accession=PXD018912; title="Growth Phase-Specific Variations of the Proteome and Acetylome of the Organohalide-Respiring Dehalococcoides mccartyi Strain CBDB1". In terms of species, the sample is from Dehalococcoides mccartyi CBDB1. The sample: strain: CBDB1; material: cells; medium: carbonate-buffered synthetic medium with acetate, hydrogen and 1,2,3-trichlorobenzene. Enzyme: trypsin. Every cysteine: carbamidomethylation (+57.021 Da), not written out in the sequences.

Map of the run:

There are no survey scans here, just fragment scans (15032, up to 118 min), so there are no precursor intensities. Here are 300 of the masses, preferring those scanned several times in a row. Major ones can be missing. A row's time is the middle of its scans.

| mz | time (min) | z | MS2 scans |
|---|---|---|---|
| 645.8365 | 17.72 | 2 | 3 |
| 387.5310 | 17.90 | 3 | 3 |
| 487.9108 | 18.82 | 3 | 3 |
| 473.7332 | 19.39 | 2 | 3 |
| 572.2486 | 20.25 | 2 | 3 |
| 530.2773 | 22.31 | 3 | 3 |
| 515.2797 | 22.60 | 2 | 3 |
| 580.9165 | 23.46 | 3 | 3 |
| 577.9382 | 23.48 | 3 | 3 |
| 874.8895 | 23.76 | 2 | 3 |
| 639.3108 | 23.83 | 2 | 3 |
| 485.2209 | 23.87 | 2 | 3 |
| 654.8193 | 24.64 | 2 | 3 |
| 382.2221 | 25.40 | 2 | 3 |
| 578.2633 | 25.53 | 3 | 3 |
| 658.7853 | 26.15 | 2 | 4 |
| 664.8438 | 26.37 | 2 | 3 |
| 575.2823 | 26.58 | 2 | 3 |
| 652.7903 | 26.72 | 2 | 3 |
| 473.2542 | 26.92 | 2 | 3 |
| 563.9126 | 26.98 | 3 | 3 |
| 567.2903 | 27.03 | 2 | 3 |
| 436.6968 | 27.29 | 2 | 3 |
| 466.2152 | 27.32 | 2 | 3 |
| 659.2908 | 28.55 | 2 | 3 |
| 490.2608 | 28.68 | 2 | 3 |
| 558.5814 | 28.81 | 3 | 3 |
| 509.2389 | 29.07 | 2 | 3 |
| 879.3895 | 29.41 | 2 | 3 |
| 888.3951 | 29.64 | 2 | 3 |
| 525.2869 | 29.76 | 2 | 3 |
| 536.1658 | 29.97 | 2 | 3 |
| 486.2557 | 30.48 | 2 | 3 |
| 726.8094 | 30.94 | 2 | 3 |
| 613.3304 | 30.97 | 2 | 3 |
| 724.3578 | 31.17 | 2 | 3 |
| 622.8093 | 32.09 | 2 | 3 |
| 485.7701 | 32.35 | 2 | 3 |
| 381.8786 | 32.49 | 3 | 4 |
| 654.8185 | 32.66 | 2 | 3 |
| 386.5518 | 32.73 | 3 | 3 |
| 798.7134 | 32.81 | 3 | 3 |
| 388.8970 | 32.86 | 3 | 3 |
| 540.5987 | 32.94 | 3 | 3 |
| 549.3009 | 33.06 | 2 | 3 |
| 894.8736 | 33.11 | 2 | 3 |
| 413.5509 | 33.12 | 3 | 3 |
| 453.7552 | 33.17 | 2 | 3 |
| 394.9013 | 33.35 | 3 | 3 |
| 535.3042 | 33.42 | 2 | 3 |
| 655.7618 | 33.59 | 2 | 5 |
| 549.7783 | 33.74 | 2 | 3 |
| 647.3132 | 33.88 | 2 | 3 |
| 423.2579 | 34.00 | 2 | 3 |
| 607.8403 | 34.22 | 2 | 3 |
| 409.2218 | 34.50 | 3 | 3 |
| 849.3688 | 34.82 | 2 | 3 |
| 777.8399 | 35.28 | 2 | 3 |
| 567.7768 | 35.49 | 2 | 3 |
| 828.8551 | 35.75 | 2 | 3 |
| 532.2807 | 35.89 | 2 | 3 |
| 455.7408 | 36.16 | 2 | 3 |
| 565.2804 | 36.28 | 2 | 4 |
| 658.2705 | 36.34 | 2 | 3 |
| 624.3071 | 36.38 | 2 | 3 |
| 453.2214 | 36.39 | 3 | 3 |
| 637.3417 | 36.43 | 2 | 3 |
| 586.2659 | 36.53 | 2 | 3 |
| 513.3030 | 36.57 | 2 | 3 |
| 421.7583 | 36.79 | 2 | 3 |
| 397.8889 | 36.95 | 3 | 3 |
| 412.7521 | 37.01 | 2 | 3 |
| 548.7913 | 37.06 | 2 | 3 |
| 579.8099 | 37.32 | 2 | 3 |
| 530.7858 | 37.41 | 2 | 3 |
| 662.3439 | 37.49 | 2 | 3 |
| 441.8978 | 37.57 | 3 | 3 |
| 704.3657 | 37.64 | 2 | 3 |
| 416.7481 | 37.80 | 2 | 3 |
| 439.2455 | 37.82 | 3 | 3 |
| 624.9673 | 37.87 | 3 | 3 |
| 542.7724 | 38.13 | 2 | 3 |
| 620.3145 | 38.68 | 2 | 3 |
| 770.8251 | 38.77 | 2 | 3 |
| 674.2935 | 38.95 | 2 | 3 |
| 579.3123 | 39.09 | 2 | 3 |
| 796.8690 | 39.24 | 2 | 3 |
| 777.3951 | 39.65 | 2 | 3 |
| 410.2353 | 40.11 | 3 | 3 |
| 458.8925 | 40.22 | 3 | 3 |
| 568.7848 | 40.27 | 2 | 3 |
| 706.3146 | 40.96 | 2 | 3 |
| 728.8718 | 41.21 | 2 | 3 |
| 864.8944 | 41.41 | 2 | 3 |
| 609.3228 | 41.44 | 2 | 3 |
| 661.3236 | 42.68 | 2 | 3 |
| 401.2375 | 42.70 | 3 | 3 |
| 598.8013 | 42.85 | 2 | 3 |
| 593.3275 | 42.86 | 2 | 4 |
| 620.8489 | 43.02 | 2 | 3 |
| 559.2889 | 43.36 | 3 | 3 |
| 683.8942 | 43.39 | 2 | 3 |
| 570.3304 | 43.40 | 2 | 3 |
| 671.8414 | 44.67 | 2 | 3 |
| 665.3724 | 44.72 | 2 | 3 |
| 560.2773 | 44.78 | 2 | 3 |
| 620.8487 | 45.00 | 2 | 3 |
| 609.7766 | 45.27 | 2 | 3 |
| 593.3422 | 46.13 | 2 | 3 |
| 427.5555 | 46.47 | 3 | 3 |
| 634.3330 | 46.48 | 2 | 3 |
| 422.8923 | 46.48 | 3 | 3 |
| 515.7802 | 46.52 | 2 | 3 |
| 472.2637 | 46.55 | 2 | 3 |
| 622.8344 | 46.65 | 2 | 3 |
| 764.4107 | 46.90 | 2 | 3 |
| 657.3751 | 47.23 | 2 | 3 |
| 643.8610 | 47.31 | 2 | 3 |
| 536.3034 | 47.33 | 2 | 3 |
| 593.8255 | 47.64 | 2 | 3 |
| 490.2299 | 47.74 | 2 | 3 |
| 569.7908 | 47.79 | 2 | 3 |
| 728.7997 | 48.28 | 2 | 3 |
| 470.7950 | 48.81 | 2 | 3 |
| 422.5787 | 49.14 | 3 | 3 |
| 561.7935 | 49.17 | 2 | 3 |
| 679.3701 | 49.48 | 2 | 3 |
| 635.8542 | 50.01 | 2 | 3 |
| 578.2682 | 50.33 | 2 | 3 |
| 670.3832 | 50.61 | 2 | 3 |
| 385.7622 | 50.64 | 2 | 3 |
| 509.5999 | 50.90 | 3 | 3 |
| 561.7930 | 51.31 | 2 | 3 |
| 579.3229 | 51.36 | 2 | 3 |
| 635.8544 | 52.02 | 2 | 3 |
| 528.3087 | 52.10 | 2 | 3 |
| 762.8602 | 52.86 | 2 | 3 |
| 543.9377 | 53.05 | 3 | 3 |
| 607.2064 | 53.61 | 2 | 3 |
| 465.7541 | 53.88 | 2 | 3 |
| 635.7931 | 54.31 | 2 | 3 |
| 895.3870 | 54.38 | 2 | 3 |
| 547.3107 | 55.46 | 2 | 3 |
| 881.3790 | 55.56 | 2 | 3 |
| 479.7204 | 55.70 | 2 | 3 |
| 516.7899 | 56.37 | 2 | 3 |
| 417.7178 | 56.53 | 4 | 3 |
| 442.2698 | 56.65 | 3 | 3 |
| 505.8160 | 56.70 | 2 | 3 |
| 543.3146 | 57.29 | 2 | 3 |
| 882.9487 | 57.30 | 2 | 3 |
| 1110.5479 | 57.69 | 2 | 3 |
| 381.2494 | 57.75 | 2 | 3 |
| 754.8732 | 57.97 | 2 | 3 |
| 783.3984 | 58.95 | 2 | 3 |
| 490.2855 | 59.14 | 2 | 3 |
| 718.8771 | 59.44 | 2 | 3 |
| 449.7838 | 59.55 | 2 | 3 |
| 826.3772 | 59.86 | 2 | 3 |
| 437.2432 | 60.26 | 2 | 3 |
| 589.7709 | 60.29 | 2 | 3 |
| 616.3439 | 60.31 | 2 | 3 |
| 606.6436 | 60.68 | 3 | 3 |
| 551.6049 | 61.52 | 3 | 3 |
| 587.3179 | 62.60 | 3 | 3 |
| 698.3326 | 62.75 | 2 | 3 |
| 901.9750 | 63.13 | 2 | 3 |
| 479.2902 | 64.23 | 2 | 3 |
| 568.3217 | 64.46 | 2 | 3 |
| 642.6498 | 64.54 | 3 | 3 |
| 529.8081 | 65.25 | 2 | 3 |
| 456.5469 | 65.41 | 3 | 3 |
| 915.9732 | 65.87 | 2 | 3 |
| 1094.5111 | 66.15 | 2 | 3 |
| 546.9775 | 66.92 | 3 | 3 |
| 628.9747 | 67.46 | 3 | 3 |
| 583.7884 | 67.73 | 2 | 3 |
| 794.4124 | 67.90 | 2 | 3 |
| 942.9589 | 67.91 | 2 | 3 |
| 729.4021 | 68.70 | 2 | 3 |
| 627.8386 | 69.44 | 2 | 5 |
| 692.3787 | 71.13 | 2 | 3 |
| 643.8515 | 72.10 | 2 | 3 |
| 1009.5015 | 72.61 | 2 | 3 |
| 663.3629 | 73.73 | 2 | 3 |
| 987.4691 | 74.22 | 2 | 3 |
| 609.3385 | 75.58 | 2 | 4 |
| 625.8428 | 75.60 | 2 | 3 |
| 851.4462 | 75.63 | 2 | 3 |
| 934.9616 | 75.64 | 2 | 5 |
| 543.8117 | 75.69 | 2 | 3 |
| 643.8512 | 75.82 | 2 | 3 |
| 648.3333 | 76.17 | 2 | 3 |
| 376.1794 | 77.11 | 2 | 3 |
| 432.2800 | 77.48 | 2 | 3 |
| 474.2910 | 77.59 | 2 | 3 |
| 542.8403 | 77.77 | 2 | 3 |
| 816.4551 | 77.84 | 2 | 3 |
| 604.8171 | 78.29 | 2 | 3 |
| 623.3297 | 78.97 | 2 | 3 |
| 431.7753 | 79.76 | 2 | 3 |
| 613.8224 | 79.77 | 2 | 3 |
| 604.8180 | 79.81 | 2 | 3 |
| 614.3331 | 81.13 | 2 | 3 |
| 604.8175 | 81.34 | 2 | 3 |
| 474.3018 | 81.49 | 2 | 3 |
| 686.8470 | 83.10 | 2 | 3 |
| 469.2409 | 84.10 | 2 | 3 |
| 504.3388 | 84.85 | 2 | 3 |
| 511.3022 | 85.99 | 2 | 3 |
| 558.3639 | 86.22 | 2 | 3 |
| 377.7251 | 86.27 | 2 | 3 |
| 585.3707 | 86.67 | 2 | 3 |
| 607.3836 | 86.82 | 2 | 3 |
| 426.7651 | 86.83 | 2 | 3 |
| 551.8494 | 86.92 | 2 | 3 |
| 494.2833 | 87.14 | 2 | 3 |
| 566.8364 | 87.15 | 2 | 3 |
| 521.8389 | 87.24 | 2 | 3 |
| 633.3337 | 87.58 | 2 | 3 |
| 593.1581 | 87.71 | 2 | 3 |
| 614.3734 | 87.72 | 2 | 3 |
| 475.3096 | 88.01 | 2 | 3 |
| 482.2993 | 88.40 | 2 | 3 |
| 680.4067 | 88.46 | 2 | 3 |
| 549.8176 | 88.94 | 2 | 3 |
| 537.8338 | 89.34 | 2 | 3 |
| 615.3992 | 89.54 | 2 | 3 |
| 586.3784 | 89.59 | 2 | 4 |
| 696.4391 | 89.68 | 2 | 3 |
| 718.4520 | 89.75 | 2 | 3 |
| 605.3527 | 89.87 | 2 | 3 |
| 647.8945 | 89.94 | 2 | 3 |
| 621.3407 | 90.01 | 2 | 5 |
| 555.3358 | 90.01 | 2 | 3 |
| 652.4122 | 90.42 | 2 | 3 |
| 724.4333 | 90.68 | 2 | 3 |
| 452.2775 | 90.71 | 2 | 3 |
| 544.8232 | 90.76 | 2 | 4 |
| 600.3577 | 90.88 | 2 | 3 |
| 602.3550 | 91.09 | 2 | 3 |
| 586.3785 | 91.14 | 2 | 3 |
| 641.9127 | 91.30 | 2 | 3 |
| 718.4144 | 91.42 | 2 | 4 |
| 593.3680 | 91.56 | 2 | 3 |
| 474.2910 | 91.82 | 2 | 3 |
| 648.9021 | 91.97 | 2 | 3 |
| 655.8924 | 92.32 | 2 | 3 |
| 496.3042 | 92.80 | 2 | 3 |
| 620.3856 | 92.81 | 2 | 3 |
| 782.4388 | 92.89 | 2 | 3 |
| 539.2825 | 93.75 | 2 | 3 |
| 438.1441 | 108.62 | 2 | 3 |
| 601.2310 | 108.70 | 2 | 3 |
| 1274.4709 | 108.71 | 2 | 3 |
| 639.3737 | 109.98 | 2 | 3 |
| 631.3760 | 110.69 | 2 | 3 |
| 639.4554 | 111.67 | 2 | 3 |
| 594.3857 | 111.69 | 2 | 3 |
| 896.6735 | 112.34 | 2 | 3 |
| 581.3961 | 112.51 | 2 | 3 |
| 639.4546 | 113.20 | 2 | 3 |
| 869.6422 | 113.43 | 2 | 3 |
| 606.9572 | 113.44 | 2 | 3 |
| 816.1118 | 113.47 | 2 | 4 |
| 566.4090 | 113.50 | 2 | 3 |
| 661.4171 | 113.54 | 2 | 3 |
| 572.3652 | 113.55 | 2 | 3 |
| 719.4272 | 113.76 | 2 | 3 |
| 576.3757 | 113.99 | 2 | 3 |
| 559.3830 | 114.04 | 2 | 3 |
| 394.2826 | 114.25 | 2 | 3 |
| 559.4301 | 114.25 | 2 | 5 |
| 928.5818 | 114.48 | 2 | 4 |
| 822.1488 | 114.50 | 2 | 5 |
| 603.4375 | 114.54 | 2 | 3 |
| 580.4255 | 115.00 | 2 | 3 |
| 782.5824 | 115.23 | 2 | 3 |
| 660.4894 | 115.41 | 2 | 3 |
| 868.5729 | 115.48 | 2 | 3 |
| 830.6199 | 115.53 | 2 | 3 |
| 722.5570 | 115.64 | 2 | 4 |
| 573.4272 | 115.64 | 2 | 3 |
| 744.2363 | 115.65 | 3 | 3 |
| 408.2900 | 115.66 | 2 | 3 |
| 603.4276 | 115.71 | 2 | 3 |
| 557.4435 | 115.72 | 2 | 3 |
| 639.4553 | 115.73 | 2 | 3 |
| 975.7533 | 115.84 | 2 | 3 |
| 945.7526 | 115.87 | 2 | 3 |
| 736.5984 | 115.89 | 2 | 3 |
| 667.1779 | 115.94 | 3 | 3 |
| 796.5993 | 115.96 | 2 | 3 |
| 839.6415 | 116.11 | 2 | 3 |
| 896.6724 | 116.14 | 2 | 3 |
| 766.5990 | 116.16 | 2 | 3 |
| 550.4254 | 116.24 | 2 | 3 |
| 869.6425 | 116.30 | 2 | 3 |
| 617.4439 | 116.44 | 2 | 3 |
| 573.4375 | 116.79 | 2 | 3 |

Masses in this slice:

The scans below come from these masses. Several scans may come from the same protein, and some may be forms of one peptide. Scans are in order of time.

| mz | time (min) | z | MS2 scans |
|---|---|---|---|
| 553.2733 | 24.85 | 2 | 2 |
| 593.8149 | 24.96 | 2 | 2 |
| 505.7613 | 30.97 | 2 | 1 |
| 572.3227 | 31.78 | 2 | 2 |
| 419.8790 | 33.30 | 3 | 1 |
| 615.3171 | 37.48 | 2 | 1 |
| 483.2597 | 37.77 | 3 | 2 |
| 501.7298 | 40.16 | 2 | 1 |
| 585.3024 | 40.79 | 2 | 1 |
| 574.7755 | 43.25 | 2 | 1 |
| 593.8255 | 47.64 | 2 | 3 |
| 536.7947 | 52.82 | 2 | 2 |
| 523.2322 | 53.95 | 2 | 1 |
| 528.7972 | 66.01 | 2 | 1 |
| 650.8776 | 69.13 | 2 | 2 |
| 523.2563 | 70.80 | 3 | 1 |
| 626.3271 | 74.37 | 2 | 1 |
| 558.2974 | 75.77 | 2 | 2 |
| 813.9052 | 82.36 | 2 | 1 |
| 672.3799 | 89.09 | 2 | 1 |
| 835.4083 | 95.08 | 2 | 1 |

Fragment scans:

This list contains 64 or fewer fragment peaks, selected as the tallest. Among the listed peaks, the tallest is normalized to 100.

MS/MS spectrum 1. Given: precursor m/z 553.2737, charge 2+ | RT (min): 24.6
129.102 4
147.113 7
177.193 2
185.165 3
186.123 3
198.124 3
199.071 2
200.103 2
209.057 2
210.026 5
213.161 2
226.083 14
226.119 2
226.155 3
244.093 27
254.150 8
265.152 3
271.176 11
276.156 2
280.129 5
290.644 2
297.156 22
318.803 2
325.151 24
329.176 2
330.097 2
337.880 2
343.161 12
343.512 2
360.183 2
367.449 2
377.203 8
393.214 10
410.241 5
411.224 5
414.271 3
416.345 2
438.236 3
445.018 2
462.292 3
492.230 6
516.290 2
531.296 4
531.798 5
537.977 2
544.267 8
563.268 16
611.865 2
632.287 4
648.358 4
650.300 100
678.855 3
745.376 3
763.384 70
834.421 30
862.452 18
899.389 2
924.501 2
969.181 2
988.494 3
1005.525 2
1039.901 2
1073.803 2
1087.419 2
Peaks accounted for: y1+ (147.113) | y2+ (276.156) | y3+ (377.203) | y4+ (492.230) | y5+ (563.268) | y6+ (650.300) | y7+ (763.384) | y8+ (862.452) | b2+ (244.093) | b3+ (343.161) | y1-H2O+ (129.102) | y6-H2O+ (632.287) | y7-H2O+ (745.376) | b2-H2O+ (226.083) | b3-H2O+ (325.151) | b4-H2O+ (438.236) | precursor-H2O++ (544.267) | internal-VI-CO (185.165) | internal-VI (213.161)
Putative IDs:
#1 ENVISADTEK | near certain, 99%
Protein: ATP synthase subunit alpha (atpA, Q3ZZT9)

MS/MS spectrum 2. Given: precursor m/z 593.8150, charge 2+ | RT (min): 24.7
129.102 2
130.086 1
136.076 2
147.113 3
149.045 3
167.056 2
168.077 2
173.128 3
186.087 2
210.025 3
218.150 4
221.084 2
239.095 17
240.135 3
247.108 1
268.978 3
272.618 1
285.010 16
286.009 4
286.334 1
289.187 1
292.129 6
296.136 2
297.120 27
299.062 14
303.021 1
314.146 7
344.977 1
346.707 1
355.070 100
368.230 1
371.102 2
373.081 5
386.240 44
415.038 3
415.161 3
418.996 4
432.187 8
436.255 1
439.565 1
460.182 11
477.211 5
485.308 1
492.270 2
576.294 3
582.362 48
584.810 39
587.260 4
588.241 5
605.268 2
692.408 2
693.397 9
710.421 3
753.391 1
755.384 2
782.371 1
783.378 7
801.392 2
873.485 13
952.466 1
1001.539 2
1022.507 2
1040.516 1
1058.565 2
Peaks accounted for: y1+ (147.113) | y2+ (218.150) | y3+ (289.187) | y4+ (386.240) | y5+ (485.308) | y6+ (582.362) | y7+ (710.421) | y8+ (873.485) | y9+ (1001.539) | y10+ (1058.565) | b2+ (186.087) | b3+ (314.146) | b4+ (477.211) | b5+ (605.268) | b7+ (801.392) | b10+ (1040.516) | y1-H2O+ (129.102) | y1-NH3+ (130.086) | y4-H2O+ (368.230) | y7-NH3+ (693.397) | b2-H2O+ (168.077) | b3-H2O+ (296.136) | b3-NH3+ (297.120) | b4-NH3+ (460.182) | b5-H2O+ (587.260) | b5-NH3+ (588.241) | b7-H2O+ (783.378) | b10-H2O+ (1022.507) | precursor-H2O++ (584.810) | internal-PAA (240.135) | internal-QY (292.129) | internal-PVPAA (436.255) | immonium Y (136.076)
Putative IDs:
#1 QGQYQPVPAAK | near certain, 99%
Protein: ATP synthase subunit alpha (atpA, Q3ZZT9)

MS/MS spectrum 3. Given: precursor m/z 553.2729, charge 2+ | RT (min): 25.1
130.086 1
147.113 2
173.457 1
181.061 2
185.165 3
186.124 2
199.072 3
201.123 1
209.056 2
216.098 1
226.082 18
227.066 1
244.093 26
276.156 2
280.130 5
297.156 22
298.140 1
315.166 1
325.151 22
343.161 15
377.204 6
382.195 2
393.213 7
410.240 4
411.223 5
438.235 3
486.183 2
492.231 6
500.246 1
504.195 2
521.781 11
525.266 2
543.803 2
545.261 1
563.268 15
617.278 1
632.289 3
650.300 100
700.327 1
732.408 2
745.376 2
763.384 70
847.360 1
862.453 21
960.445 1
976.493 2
Same precursor as scan 1. The peaks in common include scan 1's y1+, y2+, y3+, y4+, y5+, y6+, y7+ and y8+.
Peaks accounted for: y1+ (147.113) | y2+ (276.156) | y3+ (377.204) | y4+ (492.231) | y5+ (563.268) | y6+ (650.300) | y7+ (763.384) | y7++ (382.195) | y8+ (862.453) | y9+ (976.493) | b2+ (244.093) | b3+ (343.161) | y1-NH3+ (130.086) | y5-H2O+ (545.261) | y6-H2O+ (632.289) | y7-H2O+ (745.376) | b2-H2O+ (226.082) | b2-NH3+ (227.066) | b3-H2O+ (325.151) | b4-H2O+ (438.235) | b5-H2O+ (525.266) | a2+ (216.098) | a3+ (315.166) | internal-IS (201.123)
Putative IDs:
#1 ENVISADTEK | near certain, 99%
Protein: ATP synthase subunit alpha (atpA, Q3ZZT9)

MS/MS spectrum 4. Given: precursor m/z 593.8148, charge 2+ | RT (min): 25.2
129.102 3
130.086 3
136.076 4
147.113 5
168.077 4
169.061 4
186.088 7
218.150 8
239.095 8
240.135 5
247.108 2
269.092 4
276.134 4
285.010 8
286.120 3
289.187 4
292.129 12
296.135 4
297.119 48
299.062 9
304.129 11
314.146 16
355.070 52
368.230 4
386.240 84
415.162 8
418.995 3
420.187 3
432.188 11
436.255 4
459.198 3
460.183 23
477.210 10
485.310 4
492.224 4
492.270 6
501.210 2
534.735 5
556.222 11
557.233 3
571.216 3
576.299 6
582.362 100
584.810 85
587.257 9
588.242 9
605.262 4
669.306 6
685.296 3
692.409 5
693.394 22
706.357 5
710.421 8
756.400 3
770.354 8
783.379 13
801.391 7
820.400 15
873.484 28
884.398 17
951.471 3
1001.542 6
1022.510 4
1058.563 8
Same precursor as scan 2. Recurring here: that scan's y3+, y4+, y5+, y6+, y7+, y8+, y9+ and y10+.
Peaks accounted for: y1+ (147.113) | y2+ (218.150) | y3+ (289.187) | y4+ (386.240) | y5+ (485.310) | y6+ (582.362) | y7+ (710.421) | y8+ (873.484) | y9+ (1001.542) | y10+ (1058.563) | b2+ (186.088) | b3+ (314.146) | b4+ (477.210) | b7+ (801.391) | y1-H2O+ (129.102) | y1-NH3+ (130.086) | y4-H2O+ (368.230) | y7-NH3+ (693.394) | b2-H2O+ (168.077) | b2-NH3+ (169.061) | b3-H2O+ (296.135) | b3-NH3+ (297.119) | b4-H2O+ (459.198) | b4-NH3+ (460.183) | b5-H2O+ (587.257) | b5-NH3+ (588.242) | b6-NH3+ (685.296) | b7-H2O+ (783.379) | b9-H2O+ (951.471) | b10-H2O+ (1022.510) | precursor-H2O++ (584.810) | internal-PAA (240.135) | internal-QY (292.129) | internal-QYQ (420.187) | internal-PVPAA (436.255) | immonium Y (136.076)
Putative IDs:
#1 QGQYQPVPAAK | near certain, 99%
Protein: ATP synthase subunit alpha (atpA, Q3ZZT9)

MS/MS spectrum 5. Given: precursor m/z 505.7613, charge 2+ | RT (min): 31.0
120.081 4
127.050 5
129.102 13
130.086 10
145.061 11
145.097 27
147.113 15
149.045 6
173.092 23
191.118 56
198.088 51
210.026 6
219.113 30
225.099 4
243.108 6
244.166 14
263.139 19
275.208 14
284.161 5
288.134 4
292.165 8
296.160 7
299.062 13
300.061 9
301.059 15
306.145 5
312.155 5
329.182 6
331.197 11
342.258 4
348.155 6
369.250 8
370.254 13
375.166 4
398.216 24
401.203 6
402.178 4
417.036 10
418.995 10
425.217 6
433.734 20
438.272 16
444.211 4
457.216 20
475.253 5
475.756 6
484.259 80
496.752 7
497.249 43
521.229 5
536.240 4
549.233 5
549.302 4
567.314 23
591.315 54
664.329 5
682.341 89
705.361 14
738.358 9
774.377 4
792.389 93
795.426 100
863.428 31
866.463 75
Peaks accounted for: y1+ (147.113) | y2+ (275.208) | y3+ (438.272) | y4+ (567.314) | y4++ (284.161) | y5+ (682.341) | y6+ (795.426) | y6++ (398.216) | y7+ (866.463) | y7++ (433.734) | b1+ (145.061) | b3+ (329.182) | b4+ (444.211) | y1-H2O+ (129.102) | y1-NH3+ (130.086) | y4-H2O+ (549.302) | y5-H2O+ (664.329) | b2-H2O+ (198.088) | precursor-H2O++ (496.752) | precursor-NH3++ (497.249) | internal-YK (292.165) | internal-DEYK (536.240)
Putative IDs:
#1 (+43.01)-TALDEYKK | very likely, 90%
Protein: ATP synthase subunit alpha (atpA, Q3ZZT9)

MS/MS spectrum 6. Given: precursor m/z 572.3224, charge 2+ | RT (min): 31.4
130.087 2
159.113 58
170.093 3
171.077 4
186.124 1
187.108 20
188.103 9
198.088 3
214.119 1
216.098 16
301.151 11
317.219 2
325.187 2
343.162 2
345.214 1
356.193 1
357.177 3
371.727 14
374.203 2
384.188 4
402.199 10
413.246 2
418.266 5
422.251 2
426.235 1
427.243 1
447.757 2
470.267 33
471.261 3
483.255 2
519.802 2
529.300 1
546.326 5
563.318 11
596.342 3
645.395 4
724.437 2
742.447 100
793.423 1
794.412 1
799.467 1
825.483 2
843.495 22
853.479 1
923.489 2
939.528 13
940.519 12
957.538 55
Peaks accounted for: y3+ (317.219) | y4+ (418.266) | y5+ (546.326) | y6+ (645.395) | y7+ (742.447) | y7++ (371.727) | y8+ (843.495) | y8++ (422.251) | y9+ (957.538) | b2+ (187.108) | b3+ (301.151) | b4+ (402.199) | y1-NH3+ (130.087) | y5-NH3+ (529.300) | y7-H2O+ (724.437) | y8-H2O+ (825.483) | y8-H2O++ (413.246) | y9-H2O+ (939.528) | y9-NH3+ (940.519) | y9-H2O++ (470.267) | y10-H2O++ (519.802) | b4-H2O+ (384.188) | a2+ (159.113) | a4+ (374.203) | precursor-H2O++ (563.318) | internal-VN-CO (186.124) | internal-NT-CO (188.103) | internal-NT-H2O (198.088) | internal-VN (214.119) | internal-NT (216.098) | internal-PVQ (325.187) | internal-TPVQ (426.235) | internal-PVQTG (483.255) | internal-PVQTGI (596.342)
Putative IDs:
#1 SVNTPVQTGIK | near certain, 99%
Protein: ATP synthase subunit alpha (atpA, Q3ZZT9)

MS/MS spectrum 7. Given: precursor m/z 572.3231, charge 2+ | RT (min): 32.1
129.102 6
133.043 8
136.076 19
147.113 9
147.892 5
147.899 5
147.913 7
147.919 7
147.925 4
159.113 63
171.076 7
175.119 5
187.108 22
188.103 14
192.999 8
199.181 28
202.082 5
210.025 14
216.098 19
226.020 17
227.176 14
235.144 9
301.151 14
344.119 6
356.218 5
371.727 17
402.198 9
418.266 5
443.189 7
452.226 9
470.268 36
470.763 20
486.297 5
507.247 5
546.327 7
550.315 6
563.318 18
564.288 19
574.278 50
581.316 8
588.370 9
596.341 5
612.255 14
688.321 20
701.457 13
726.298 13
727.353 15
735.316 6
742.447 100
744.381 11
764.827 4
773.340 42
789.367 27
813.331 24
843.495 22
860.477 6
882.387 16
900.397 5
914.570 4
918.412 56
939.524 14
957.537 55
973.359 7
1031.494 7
Same precursor as scan 6. The peaks in common include that scan's b3+, b4+, y4+, y5+, y7+, y7++, y8+ and y9+.
Peaks accounted for: y1+ (147.113) | y4+ (418.266) | y5+ (546.327) | y7+ (742.447) | y7++ (371.727) | y8+ (843.495) | y9+ (957.537) | b2+ (187.108) | b3+ (301.151) | b4+ (402.198) | y1-H2O+ (129.102) | y9-H2O+ (939.524) | y9-H2O++ (470.268) | y9-NH3++ (470.763) | a2+ (159.113) | precursor-H2O++ (563.318) | internal-PVQTGI (596.341)
Putative IDs:
#1 SVNTPVQTGIK | near certain, 99%
Protein: ATP synthase subunit alpha (atpA, Q3ZZT9)
Likely also present: LLETNPAACR (2+), giving y1+ (175.119) | b2+ (227.176) | b3+ (356.218) | y5+ (574.278) | y6+ (688.321) | y7+ (789.367) | y8+ (918.412) | y9+ (1031.494)

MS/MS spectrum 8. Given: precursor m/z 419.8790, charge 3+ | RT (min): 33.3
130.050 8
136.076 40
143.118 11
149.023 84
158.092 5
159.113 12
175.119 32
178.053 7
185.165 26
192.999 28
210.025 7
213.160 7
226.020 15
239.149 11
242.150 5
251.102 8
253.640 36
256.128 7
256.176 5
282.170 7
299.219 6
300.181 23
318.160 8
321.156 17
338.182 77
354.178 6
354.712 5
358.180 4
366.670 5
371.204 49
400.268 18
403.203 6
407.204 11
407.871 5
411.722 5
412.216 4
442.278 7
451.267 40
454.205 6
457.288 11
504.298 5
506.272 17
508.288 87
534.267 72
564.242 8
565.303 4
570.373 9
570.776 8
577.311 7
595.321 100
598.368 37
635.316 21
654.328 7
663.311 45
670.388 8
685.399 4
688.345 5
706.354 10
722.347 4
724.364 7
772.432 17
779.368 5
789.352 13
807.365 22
Peaks accounted for: y1+ (175.119) | y2+ (338.182) | y3+ (451.267) | y4+ (508.288) | y5+ (595.321) | y6+ (724.364) | b2+ (256.176) | b3+ (371.204) | b4+ (534.267) | b5+ (663.311) | b7+ (807.365) | y1-NH3+ (158.092) | y2-NH3+ (321.156) | y5-H2O+ (577.311) | y6-H2O+ (706.354) | y9-H2O++ (570.776) | b2-NH3+ (239.149) | b3-NH3+ (354.178) | b6-H2O++ (366.670) | b7-H2O+ (789.352) | a4+ (506.272) | a5+ (635.316) | a7+ (779.368) | internal-RDYE (564.242) | immonium Y (136.076)
Putative IDs:
#1 VRDYESGLYR | near certain, 99%
Protein: ATP synthase subunit alpha (atpA, Q3ZZT9)

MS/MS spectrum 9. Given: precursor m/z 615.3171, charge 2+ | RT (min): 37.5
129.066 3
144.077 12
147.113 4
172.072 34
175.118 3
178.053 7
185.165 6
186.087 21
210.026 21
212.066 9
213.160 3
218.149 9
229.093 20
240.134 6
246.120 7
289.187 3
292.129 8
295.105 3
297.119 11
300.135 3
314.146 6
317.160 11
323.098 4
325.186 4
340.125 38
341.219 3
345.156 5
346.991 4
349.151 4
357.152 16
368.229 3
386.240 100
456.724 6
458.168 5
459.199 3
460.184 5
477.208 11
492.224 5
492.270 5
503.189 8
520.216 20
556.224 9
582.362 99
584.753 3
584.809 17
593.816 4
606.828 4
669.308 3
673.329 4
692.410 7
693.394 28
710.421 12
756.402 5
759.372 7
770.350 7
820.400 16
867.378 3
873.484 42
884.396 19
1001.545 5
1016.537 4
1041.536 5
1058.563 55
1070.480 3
Compared with scan 2, the neutral mass is about 43.00 Da heavier. Recurring here: scan 2's y2+, y3+, y4+, y6+, y7+, y8+, y9+ and y10+. Moved by the same mass: that scan's b2+ to 229.093, b3+ to 357.152, b4+ to 520.216.
Peaks accounted for: y1+ (147.113) | y2+ (218.149) | y3+ (289.187) | y4+ (386.240) | y6+ (582.362) | y7+ (710.421) | y8+ (873.484) | y9+ (1001.545) | y10+ (1058.563) | b1+ (172.072) | b2+ (229.093) | b3+ (357.152) | b4+ (520.216) | y4-H2O+ (368.229) | y7-NH3+ (693.394) | y10-NH3+ (1041.536) | b2-NH3+ (212.066) | b3-NH3+ (340.125) | b4-NH3+ (503.189) | a1+ (144.077) | a4+ (492.224) | internal-GQ (186.087) | internal-PAA (240.134) | internal-QY (292.129) | internal-QPV (325.186) | internal-GQY (349.151) | internal-GQYQ (477.208)
Putative IDs:
#1 (+43.01)-QGQYQPVPAAK | very likely, 85%
Protein: ATP synthase subunit alpha (atpA, Q3ZZT9)

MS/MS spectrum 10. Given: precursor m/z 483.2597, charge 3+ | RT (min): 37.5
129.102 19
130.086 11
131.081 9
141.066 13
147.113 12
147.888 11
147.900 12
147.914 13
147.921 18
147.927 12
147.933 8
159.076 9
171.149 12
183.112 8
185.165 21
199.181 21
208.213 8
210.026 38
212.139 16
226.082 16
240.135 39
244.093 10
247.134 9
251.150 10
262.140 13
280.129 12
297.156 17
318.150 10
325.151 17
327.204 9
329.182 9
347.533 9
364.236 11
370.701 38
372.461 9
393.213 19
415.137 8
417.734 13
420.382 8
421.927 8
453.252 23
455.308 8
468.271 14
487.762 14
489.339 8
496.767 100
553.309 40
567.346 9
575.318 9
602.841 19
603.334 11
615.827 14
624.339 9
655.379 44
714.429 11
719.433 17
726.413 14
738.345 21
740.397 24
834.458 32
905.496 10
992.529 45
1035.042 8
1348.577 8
Compared with scan 1, the neutral mass is about 342.22 Da heavier. Shared peaks include that scan's b2+ and y1+. Moved by the same mass: scan 1's y3+ to 719.433 (y6+ here), y4+ to 834.458 (y7+ here), y5+ to 905.496 (y8+ here), y6+ to 992.529 (y9+ here).
Peaks accounted for: y1+ (147.113) | y4+ (489.339) | y6+ (719.433) | y7+ (834.458) | y7++ (417.734) | y8+ (905.496) | y8++ (453.252) | y9+ (992.529) | y9++ (496.767) | y10++ (553.309) | y11++ (602.841) | b2+ (244.093) | y1-H2O+ (129.102) | y1-NH3+ (130.086) | y9-H2O++ (487.762) | b2-H2O+ (226.082) | b3-H2O+ (325.151) | internal-NVI (327.204)
Putative IDs:
#1 ENVISADTEKTLK | near certain, 99%
Protein: ATP synthase subunit alpha (atpA, Q3ZZT9)

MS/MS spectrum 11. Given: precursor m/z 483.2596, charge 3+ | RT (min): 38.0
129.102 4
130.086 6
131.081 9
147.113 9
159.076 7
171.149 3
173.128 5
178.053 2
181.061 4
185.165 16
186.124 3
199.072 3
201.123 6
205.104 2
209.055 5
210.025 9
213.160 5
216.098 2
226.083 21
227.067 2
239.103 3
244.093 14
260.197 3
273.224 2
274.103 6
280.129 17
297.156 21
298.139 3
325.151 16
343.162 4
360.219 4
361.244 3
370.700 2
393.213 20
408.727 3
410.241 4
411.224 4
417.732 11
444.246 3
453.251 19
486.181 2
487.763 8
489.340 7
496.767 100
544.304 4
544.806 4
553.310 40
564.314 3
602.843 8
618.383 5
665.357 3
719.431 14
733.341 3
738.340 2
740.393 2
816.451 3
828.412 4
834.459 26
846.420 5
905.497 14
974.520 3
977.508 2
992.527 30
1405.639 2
Same precursor as scan 10. Shared peaks include scan 10's y7+, y7++, y8+, y8++, y9+, y9++, y10++ and y11++.
Peaks accounted for: y1+ (147.113) | y2+ (260.197) | y3+ (361.244) | y4+ (489.340) | y5+ (618.383) | y6+ (719.431) | y6++ (360.219) | y7+ (834.459) | y7++ (417.732) | y8+ (905.497) | y8++ (453.251) | y9+ (992.527) | y9++ (496.767) | y10++ (553.310) | y11++ (602.843) | b2+ (244.093) | b3+ (343.162) | y1-H2O+ (129.102) | y1-NH3+ (130.086) | y7-H2O+ (816.451) | y7-H2O++ (408.727) | y8-H2O++ (444.246) | y9-H2O+ (974.520) | y9-H2O++ (487.763) | y10-H2O++ (544.304) | b2-H2O+ (226.083) | b2-NH3+ (227.067) | b3-H2O+ (325.151) | a2+ (216.098) | internal-SA-CO (131.081) | internal-SA (159.076) | internal-IS-CO (173.128) | internal-VI-CO (185.165) | internal-IS (201.123) | internal-VI (213.160) | internal-SAD (274.103) | y10-H2O++ isotope (544.806)
Putative IDs:
#1 ENVISADTEKTLK | near certain, 99%
Protein: ATP synthase subunit alpha (atpA, Q3ZZT9)

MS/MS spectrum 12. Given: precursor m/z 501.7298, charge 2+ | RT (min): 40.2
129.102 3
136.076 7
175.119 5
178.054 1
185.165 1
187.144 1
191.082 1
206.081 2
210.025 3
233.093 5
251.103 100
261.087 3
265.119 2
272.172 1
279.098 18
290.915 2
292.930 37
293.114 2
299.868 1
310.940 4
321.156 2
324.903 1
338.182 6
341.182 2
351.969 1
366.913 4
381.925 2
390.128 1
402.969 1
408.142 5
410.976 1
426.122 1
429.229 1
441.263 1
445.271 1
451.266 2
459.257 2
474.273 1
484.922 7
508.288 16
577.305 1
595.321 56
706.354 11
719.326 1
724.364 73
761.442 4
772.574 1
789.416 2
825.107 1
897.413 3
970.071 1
Compared with scan 8, the neutral mass is about 255.17 Da lighter. The peaks in common include scan 8's y1+, y2+, y3+, y4+, y5+ and y6+. Moved by the same mass: that scan's b4+ to 279.098 (b2+ here), b5+ to 408.142 (b3+ here).
Peaks accounted for: y1+ (175.119) | y2+ (338.182) | y3+ (451.266) | y4+ (508.288) | y5+ (595.321) | y6+ (724.364) | b2+ (279.098) | b3+ (408.142) | y2-NH3+ (321.156) | y5-H2O+ (577.305) | y6-H2O+ (706.354) | b2-H2O+ (261.087) | b3-H2O+ (390.128) | a2+ (251.103) | internal-YE-CO (265.119) | internal-YE (293.114) | immonium Y (136.076)
Putative IDs:
#1 DYESGLYR | near certain, 99%
Protein: ATP synthase subunit alpha (atpA, Q3ZZT9)

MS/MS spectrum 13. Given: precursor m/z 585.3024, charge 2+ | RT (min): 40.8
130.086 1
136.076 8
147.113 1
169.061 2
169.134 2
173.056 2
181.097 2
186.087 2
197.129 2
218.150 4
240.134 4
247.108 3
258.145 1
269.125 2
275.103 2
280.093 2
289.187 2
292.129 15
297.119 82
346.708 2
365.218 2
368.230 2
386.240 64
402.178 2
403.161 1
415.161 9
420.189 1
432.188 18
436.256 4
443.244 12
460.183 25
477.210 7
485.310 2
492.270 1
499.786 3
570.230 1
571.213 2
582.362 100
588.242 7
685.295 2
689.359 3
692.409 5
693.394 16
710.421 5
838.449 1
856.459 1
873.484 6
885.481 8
Relative to scan 4, this peptide measures about 17.02 Da lighter. The peaks in common include scan 4's y1+, y2+, y3+, y4+, y5+, y6+, y7+ and y8+. Moved by the same mass: that scan's b2+ to 169.061, b3+ to 297.119, b4+ to 460.183.
Peaks accounted for: y1+ (147.113) | y2+ (218.150) | y3+ (289.187) | y4+ (386.240) | y5+ (485.310) | y6+ (582.362) | y7+ (710.421) | y8+ (873.484) | b2+ (169.061) | b3+ (297.119) | b4+ (460.183) | b5+ (588.242) | b6+ (685.295) | y1-NH3+ (130.086) | y4-H2O+ (368.230) | y7-NH3+ (693.394) | y8-NH3+ (856.459) | b3-NH3+ (280.093) | b5-H2O+ (570.230) | b5-NH3+ (571.213) | a3+ (269.125) | a4+ (432.188) | internal-PV-CO (169.134) | internal-GQ (186.087) | internal-PV (197.129) | internal-PAA (240.134) | internal-QY (292.129) | internal-PVPA (365.218) | internal-QYQ (420.189) | internal-PVPAA (436.256) | internal-GQYQ (477.210) | immonium Y (136.076)
Putative IDs:
#1 (-17.03)-QGQYQPVPAAK | near certain, 99%
Protein: ATP synthase subunit alpha (atpA, Q3ZZT9)

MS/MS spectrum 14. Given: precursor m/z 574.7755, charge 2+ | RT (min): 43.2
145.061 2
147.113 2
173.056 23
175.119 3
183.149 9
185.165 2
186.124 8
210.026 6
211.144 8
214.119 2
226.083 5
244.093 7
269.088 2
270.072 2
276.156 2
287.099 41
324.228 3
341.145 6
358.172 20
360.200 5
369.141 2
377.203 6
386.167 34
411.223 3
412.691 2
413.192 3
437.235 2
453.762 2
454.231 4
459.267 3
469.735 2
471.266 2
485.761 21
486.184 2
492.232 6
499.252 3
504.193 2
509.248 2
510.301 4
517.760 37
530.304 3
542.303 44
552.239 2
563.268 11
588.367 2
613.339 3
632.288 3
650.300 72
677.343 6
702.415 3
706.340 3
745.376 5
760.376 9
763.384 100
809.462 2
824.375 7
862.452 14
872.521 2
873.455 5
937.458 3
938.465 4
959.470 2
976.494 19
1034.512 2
Against scan 1, the neutral mass is about 43.00 Da heavier. Shared peaks include scan 1's y1+, y2+, y3+, y4+, y5+, y6+, y7+ and y8+. Shifted by that mass: scan 1's b2+ to 287.099, b3+ to 386.167.
Peaks accounted for: y1+ (147.113) | y2+ (276.156) | y3+ (377.203) | y4+ (492.232) | y5+ (563.268) | y6+ (650.300) | y7+ (763.384) | y8+ (862.452) | y9+ (976.494) | b1+ (173.056) | b2+ (287.099) | b3+ (386.167) | b4+ (499.252) | y6-H2O+ (632.288) | y7-H2O+ (745.376) | y9-NH3+ (959.470) | b2-H2O+ (269.088) | b2-NH3+ (270.072) | b3-NH3+ (369.141) | a1+ (145.061) | a3+ (358.172) | internal-NV-CO (186.124) | internal-NV (214.119)
Putative IDs:
#1 (+43.01)-ENVISADTEK | very likely, 90%
Protein: ATP synthase subunit alpha (atpA, Q3ZZT9)

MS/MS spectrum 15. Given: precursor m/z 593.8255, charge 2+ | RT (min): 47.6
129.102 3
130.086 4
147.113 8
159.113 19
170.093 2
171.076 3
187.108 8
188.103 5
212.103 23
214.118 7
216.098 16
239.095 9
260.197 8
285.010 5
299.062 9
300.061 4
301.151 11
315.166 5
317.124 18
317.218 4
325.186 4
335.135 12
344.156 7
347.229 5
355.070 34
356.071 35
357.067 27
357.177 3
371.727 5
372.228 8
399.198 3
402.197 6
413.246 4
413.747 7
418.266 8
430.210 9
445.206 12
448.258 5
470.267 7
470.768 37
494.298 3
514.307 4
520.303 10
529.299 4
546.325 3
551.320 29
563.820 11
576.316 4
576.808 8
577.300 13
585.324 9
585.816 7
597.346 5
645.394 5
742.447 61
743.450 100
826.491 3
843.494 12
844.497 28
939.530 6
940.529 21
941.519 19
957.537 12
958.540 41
Relative to scan 7, this peptide measures about 43.00 Da heavier. Recurring here: scan 7's y1+, y4+, y5+, y7+, y7++, y8+ and y9+. Moved by the same mass: that scan's b3+ to 344.156, b4+ to 445.206.
Peaks accounted for: y1+ (147.113) | y2+ (260.197) | y3+ (317.218) | y4+ (418.266) | y5+ (546.325) | y6+ (645.394) | y7+ (742.447) | y7++ (371.727) | y8+ (843.494) | y9+ (957.537) | b3+ (344.156) | b4+ (445.206) | y1-H2O+ (129.102) | y1-NH3+ (130.086) | y5-NH3+ (529.299) | y8-H2O++ (413.246) | y9-H2O+ (939.530) | y9-H2O++ (470.267) | b2-H2O+ (212.103) | internal-VNT (315.166) | internal-PVQ (325.186)
Putative IDs:
#1 (+43.01)-SVNTPVQTGIK | very likely, 90%
Protein: ATP synthase subunit alpha (atpA, Q3ZZT9)

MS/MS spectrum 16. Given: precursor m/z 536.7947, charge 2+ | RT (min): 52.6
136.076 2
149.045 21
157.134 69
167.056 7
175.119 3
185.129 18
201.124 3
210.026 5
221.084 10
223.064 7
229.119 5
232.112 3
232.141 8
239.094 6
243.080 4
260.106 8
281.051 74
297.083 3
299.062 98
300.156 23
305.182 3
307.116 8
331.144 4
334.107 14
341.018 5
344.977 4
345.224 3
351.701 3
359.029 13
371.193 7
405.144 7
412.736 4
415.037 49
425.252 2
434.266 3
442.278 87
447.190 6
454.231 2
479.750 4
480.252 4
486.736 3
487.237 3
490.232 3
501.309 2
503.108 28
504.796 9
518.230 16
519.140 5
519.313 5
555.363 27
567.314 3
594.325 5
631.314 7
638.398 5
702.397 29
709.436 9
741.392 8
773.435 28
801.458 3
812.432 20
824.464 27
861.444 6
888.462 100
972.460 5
Peaks accounted for: y1+ (175.119) | y2+ (232.141) | y3+ (345.224) | y4+ (442.278) | y5+ (555.363) | y6+ (702.397) | y6++ (351.701) | y7+ (773.435) | y8+ (888.462) | b2+ (185.129) | b3+ (300.156) | b4+ (371.193) | b5+ (518.230) | b6+ (631.314) | y4-NH3+ (425.252) | y6-CH4SO+ (638.398) | y7-CH4SO+ (709.436) | y8-CH4SO+ (824.464) | b5-CH4SO+ (454.231) | b6-CH4SO+ (567.314) | a2+ (157.134) | a5+ (490.232) | precursor-CH4SO++ (504.796) | internal-ID-CO (201.124) | internal-ID (229.119) | internal-DAM(+15.99) (334.107) | internal-IDAM(+15.99) (447.190)
Putative IDs:
#1 AIDAM(+15.99)IPIGR | near certain, 99%
Protein: ATP synthase subunit alpha (atpA, Q3ZZT9)
Likely also present: VCAFFAATGK (2+), giving b2+ (260.106) | y3+ (305.182) | b3+ (331.144) | y6+ (594.325) | y7+ (741.392) | y8+ (812.432) | y9+ (972.460)

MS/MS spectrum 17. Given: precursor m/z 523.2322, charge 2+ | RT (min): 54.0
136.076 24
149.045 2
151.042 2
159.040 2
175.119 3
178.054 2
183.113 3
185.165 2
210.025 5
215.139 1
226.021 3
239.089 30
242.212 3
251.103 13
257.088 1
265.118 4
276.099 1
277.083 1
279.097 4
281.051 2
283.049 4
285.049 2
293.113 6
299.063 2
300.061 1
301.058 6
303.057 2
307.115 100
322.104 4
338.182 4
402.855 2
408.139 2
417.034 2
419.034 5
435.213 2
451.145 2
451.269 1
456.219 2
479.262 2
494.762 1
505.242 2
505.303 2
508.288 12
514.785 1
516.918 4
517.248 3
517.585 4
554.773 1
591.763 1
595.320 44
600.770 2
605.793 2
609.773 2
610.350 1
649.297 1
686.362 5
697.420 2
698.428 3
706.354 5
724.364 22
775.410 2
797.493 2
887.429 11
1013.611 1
Compared with scan 12, the neutral mass is about 43.00 Da heavier. The peaks in common include scan 12's y1+, y2+, y3+, y4+, y5+ and y6+. Moved by the same mass: scan 12's b2+ to 322.104, b3+ to 451.145.
Peaks accounted for: y1+ (175.119) | y2+ (338.182) | y3+ (451.269) | y4+ (508.288) | y5+ (595.320) | y6+ (724.364) | y7+ (887.429) | b1+ (159.040) | b2+ (322.104) | b3+ (451.145) | y6-H2O+ (706.354) | y7-H2O++ (435.213) | immonium Y (136.076)
Putative IDs:
#1 (+43.01)-DYESGLYR | very likely, 85%
Protein: ATP synthase subunit alpha (atpA, Q3ZZT9)

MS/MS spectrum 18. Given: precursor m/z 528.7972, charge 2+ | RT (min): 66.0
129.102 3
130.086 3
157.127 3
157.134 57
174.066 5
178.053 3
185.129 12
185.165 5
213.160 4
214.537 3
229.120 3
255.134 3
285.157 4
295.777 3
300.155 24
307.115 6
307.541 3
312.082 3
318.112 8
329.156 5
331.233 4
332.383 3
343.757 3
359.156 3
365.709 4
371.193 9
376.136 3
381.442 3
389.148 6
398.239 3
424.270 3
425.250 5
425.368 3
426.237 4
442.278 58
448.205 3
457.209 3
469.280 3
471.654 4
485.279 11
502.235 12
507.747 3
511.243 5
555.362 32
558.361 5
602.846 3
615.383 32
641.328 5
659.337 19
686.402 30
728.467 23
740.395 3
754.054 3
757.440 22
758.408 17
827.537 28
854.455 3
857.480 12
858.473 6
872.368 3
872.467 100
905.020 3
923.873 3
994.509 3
Compared with scan 16, this peptide measures about 16.00 Da lighter. Shared peaks include that scan's b2+, b3+, b4+, y4+ and y5+. Moved by the same mass: that scan's b5+ to 502.235, y6+ to 686.402, y7+ to 757.440, y8+ to 872.467.
Peaks accounted for: y4+ (442.278) | y5+ (555.362) | y6+ (686.402) | y7+ (757.440) | y8+ (872.467) | b2+ (185.129) | b3+ (300.155) | b4+ (371.193) | b5+ (502.235) | y4-H2O+ (424.270) | y4-NH3+ (425.250) | y8-H2O+ (854.455) | a2+ (157.134) | internal-ID (229.120) | internal-DAM (318.112)
Putative IDs:
#1 AIDAMIPIGR | near certain, 99%
Protein: ATP synthase subunit alpha (atpA, Q3ZZT9)

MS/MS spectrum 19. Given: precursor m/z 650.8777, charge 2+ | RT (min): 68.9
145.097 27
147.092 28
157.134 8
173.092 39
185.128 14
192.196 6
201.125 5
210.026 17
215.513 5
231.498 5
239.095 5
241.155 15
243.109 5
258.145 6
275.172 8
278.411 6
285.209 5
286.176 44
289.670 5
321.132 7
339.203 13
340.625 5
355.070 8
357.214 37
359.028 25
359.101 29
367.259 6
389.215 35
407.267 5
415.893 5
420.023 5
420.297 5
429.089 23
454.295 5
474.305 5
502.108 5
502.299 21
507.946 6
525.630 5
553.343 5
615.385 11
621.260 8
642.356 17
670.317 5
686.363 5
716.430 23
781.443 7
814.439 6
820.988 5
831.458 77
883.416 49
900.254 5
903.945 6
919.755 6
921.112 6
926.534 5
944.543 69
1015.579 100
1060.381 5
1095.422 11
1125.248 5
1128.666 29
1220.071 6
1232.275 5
Peaks accounted for: y2+ (275.172) | y3+ (389.215) | y4+ (502.299) | y5+ (615.385) | y6+ (716.430) | y7+ (831.458) | y8+ (944.543) | y9+ (1015.579) | y10+ (1128.666) | b2+ (173.092) | b3+ (286.176) | b4+ (357.214) | y2-NH3+ (258.145) | y8-H2O+ (926.534) | b4-H2O+ (339.203) | b8-H2O+ (781.443) | a2+ (145.097) | internal-AI-CO (157.134) | internal-AI (185.128) | internal-NQ (243.109)
Putative IDs:
#1 TAIALDTIINQK | near certain, 99%
Protein: ATP synthase subunit alpha (atpA, Q3ZZT9)

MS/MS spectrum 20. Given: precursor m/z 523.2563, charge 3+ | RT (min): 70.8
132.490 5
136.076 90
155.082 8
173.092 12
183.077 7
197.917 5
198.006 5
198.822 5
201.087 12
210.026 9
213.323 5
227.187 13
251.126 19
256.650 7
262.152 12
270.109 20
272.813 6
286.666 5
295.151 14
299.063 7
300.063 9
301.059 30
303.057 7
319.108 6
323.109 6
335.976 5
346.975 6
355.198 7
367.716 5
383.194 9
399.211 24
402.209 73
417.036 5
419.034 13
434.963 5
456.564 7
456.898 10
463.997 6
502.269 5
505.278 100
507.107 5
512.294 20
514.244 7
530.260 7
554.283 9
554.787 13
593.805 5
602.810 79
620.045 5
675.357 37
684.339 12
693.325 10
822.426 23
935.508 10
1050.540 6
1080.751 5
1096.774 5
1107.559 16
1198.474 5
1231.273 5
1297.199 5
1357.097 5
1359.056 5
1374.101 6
Peaks accounted for: y2+ (262.152) | y3+ (399.211) | y4+ (512.294) | y4++ (256.650) | y5+ (675.357) | y6+ (822.426) | y7+ (935.508) | y8+ (1050.540) | y9+ (1107.559) | y9++ (554.283) | y10++ (602.810) | y10+++ (402.209) | y11++ (684.339) | y11+++ (456.564) | b2+ (201.087) | y10-H2O++ (593.805) | b2-H2O+ (183.077) | a2+ (173.092) | internal-PG (155.082) | internal-PGD (270.109) | internal-PGDL (383.194) | internal-PGDLF (530.260) | internal-PGDLFY (693.325) | immonium Y (136.076) | y11+++ isotope (456.898)
Putative IDs:
#1 EAYPGDLFYLHSR | near certain, 99%
Protein: ATP synthase subunit alpha (atpA, Q3ZZT9)

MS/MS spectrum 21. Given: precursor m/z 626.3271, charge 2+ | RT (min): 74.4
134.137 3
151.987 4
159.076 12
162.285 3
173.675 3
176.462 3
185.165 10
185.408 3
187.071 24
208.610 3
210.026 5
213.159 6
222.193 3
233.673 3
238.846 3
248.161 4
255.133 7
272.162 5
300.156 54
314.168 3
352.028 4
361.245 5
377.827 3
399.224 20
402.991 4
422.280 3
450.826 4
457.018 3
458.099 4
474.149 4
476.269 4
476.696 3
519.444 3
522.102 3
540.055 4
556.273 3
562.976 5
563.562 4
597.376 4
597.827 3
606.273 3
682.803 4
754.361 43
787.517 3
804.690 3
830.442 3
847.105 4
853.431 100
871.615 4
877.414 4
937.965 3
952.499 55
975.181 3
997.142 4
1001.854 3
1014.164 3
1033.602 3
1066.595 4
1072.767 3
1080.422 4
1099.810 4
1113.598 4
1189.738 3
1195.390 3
Peaks accounted for: y2+ (248.161) | y3+ (361.245) | y4+ (476.269) | y6+ (754.361) | y7+ (853.431) | y8+ (952.499) | b2+ (187.071) | b3+ (300.156) | b4+ (399.224) | a2+ (159.076) | a3+ (272.162) | internal-LV-CO (185.165) | internal-LV (213.159)
Putative IDs:
#1 DALVVYDDLTK | near certain, 99%
Protein: ATP synthase subunit alpha (atpA, Q3ZZT9)

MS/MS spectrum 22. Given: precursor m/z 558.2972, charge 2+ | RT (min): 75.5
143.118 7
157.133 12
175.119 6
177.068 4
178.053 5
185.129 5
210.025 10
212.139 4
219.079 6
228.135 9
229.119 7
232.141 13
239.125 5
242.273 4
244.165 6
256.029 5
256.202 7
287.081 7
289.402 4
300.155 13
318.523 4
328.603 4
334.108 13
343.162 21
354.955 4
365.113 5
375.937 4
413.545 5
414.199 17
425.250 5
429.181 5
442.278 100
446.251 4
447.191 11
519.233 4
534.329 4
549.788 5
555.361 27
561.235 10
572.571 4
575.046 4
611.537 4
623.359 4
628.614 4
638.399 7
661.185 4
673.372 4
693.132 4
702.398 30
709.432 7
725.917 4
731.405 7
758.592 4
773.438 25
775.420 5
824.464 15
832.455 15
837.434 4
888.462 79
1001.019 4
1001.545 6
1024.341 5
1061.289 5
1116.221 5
Compared with scan 16, this peptide measures about 43.00 Da heavier. The peaks in common include that scan's y1+, y2+, y4+, y5+, y6+, y7+ and y8+. Moved by the same mass: that scan's b2+ to 228.135, b3+ to 343.162, b4+ to 414.199, b5+ to 561.235.
Peaks accounted for: y1+ (175.119) | y2+ (232.141) | y4+ (442.278) | y5+ (555.361) | y6+ (702.398) | y7+ (773.438) | y8+ (888.462) | y9+ (1001.545) | b2+ (228.135) | b3+ (343.162) | b4+ (414.199) | b5+ (561.235) | y4-NH3+ (425.250) | y6-CH4SO+ (638.399) | y7-CH4SO+ (709.432) | y8-CH4SO+ (824.464) | precursor-NH3++ (549.788) | internal-AM(+15.99) (219.079) | internal-ID (229.119) | internal-IDA (300.155) | internal-DAM(+15.99) (334.108) | internal-IDAM(+15.99) (447.191)
Putative IDs:
#1 (+43.01)-AIDAM(+15.99)IPIGR | very likely, 90%
Protein: ATP synthase subunit alpha (atpA, Q3ZZT9)

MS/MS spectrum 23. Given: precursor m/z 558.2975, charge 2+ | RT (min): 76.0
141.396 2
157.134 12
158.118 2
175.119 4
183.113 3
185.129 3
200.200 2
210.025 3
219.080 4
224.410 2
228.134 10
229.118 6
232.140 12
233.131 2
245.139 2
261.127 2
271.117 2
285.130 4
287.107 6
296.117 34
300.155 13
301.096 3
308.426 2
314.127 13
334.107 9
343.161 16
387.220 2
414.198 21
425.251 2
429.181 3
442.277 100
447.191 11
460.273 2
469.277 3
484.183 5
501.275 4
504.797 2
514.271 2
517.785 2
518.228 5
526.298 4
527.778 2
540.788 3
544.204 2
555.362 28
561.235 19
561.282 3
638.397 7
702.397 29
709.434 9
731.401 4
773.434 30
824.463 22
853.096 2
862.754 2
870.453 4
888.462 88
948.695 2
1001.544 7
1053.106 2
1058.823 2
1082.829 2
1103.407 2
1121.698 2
The same precursor as scan 22. Shared peaks include that scan's y1+, y2+, y4+, y5+, y6+, y7+, y8+ and y9+.
Peaks accounted for: y1+ (175.119) | y2+ (232.140) | y4+ (442.277) | y5+ (555.362) | y6+ (702.397) | y7+ (773.434) | y7++ (387.220) | y8+ (888.462) | y9+ (1001.544) | y9++ (501.275) | b2+ (228.134) | b3+ (343.161) | b4+ (414.198) | b5+ (561.235) | y4-NH3+ (425.251) | y6-CH4SO+ (638.397) | y7-CH4SO+ (709.434) | y8-CH4SO+ (824.463) | y8-H2O+ (870.453) | y9-CH4SO++ (469.277) | precursor-CH4SO++ (526.298) | internal-AM(+15.99) (219.080) | internal-ID (229.118) | internal-M(+15.99)I-CO (233.131) | internal-M(+15.99)I (261.127) | internal-IDA (300.155) | internal-DAM(+15.99) (334.107) | internal-IDAM(+15.99) (447.191)
Putative IDs:
#1 (+43.01)-AIDAM(+15.99)IPIGR | very likely, 85%
Protein: ATP synthase subunit alpha (atpA, Q3ZZT9)

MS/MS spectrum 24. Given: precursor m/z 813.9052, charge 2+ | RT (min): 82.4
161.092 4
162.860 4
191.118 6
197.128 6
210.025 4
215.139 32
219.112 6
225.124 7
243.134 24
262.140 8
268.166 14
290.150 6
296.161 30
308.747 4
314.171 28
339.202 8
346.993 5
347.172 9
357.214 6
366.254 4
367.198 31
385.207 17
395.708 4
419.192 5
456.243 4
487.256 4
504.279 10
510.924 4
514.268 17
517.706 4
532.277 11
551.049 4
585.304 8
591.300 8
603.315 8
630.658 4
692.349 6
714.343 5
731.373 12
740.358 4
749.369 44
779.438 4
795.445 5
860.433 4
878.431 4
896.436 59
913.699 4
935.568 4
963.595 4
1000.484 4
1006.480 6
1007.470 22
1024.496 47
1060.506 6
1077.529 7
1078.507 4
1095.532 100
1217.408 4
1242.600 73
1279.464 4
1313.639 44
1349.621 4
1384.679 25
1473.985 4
Peaks accounted for: y2+ (262.140) | y5+ (591.300) | y6+ (692.349) | y7+ (749.369) | y8+ (896.436) | y9+ (1024.496) | y10+ (1095.532) | y11+ (1242.600) | y12+ (1313.639) | y13+ (1384.679) | b2+ (243.134) | b3+ (314.171) | b4+ (385.207) | b5+ (532.277) | b6+ (603.315) | b7+ (731.373) | y3-H2O+ (357.214) | y9-H2O+ (1006.480) | y9-NH3+ (1007.470) | y10-H2O+ (1077.529) | y10-NH3+ (1078.507) | b2-H2O+ (225.124) | b3-H2O+ (296.161) | b4-H2O+ (367.198) | b5-H2O+ (514.268) | b6-H2O+ (585.304) | b7-NH3+ (714.343) | b8-H2O+ (860.433) | a2+ (215.139) | a5+ (504.279) | internal-AF-CO (191.118) | internal-AF (219.112) | internal-AAF (290.150) | internal-FAQ (347.172)
Putative IDs:
#1 ELAAFAQFGTSELDK | near certain, 99%
Protein: ATP synthase subunit alpha (atpA, Q3ZZT9)

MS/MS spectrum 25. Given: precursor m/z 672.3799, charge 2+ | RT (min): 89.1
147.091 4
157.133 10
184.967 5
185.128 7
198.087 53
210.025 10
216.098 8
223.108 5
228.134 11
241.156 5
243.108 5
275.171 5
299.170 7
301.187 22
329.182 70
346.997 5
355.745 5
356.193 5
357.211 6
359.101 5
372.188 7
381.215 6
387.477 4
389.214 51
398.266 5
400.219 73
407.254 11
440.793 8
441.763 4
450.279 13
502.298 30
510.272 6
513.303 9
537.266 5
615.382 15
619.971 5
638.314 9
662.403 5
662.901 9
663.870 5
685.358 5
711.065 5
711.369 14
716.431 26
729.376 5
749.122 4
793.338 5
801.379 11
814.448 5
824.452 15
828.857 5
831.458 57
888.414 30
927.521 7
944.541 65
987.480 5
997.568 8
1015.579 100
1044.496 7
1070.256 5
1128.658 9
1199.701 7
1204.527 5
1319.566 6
Relative to scan 19, this peptide measures about 43.00 Da heavier. Recurring here: scan 19's y3+, y4+, y5+, y6+, y7+, y8+, y9+ and y10+. Shifted by that mass: that scan's b2+ to 216.098, b3+ to 329.182, b4+ to 400.219.
Peaks accounted for: y2+ (275.171) | y3+ (389.214) | y4+ (502.298) | y5+ (615.382) | y6+ (716.431) | y7+ (831.458) | y8+ (944.541) | y9+ (1015.579) | y10+ (1128.658) | y11+ (1199.701) | b2+ (216.098) | b3+ (329.182) | b4+ (400.219) | b5+ (513.303) | b7+ (729.376) | y3-NH3+ (372.188) | y8-NH3+ (927.521) | y9-H2O+ (997.568) | b2-H2O+ (198.087) | b7-H2O+ (711.369) | b8-H2O+ (824.452) | a3+ (301.187) | precursor-NH3++ (663.870) | internal-AI-CO (157.133) | internal-AI (185.128) | internal-IN (228.134) | internal-NQ (243.108) | internal-INQ (356.193)
Putative IDs:
#1 (+43.01)-TAIALDTIINQK | very likely, 90%
Protein: ATP synthase subunit alpha (atpA, Q3ZZT9)

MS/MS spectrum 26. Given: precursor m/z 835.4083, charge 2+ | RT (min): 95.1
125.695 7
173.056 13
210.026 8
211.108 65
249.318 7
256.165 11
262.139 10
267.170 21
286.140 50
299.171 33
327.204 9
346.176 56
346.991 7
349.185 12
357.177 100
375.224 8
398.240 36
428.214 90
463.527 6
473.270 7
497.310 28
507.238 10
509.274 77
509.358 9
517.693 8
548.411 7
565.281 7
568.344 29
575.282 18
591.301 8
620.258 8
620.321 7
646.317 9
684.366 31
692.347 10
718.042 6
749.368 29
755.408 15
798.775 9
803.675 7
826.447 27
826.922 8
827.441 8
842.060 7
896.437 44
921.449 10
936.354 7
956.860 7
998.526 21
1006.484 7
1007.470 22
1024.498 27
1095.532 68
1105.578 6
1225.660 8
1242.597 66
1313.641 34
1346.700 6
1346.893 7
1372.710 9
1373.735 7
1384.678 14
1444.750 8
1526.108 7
Compared with scan 24, this peptide measures about 43.01 Da heavier. Recurring here: scan 24's y6+, y7+, y8+, y9+, y10+, y11+, y12+ and y13+. Shifted by that mass: that scan's b2+ to 286.140, b3+ to 357.177, b4+ to 428.214, b5+ to 575.282, b6+ to 646.317.
Peaks accounted for: y2+ (262.139) | y3+ (375.224) | y5+ (591.301) | y6+ (692.347) | y7+ (749.368) | y8+ (896.437) | y9+ (1024.498) | y10+ (1095.532) | y11+ (1242.597) | y12+ (1313.641) | y13+ (1384.678) | b1+ (173.056) | b2+ (286.140) | b3+ (357.177) | b4+ (428.214) | b5+ (575.282) | b6+ (646.317) | b8+ (921.449) | y9-H2O+ (1006.484) | y9-NH3+ (1007.470) | internal-LAA (256.165)
Putative IDs:
#1 (+43.01)-ELAAFAQFGTSELDK | very likely, 90%
Protein: ATP synthase subunit alpha (atpA, Q3ZZT9)

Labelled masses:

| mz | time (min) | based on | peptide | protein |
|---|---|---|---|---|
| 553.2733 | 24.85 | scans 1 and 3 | ENVISADTEK | atpA |
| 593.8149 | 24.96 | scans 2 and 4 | QGQYQPVPAAK | atpA |
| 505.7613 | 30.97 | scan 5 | (+43.01)-TALDEYKK | atpA |
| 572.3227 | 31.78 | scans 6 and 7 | SVNTPVQTGIK | atpA |
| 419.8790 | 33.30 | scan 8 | VRDYESGLYR | atpA |
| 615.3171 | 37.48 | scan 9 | (+43.01)-QGQYQPVPAAK | atpA |
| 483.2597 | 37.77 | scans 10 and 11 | ENVISADTEKTLK | atpA |
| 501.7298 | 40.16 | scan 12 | DYESGLYR | atpA |
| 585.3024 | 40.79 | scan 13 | (-17.03)-QGQYQPVPAAK | atpA |
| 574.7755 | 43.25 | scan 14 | (+43.01)-ENVISADTEK | atpA |
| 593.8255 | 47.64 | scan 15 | (+43.01)-SVNTPVQTGIK | atpA |
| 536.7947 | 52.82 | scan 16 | AIDAM(+15.99)IPIGR | atpA |
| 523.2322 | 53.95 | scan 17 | (+43.01)-DYESGLYR | atpA |
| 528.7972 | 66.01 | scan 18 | AIDAMIPIGR | atpA |
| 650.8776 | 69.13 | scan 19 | TAIALDTIINQK | atpA |
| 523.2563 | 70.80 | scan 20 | EAYPGDLFYLHSR | atpA |
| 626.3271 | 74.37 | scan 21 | DALVVYDDLTK | atpA |
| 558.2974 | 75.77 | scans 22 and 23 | (+43.01)-AIDAM(+15.99)IPIGR | atpA |
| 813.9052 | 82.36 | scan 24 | ELAAFAQFGTSELDK | atpA |
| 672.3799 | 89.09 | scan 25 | (+43.01)-TAIALDTIINQK | atpA |
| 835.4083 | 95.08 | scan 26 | (+43.01)-ELAAFAQFGTSELDK | atpA |

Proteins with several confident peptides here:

- Scans 1, 2, 3, 4, 5, 6, 7, 8, 9, 10, 11, 12, 13, 14, 15, 16, 17, 18, 19, 20, 21, 22, 23, 24, 25 and 26: 12 peptides of ATP synthase subunit alpha (atpA, Q3ZZT9). These scans cover residues 141-161, 176-187, 255-265, 284-296, 391-405, 423-433, 454-463 and 479-499 of its 503 residues.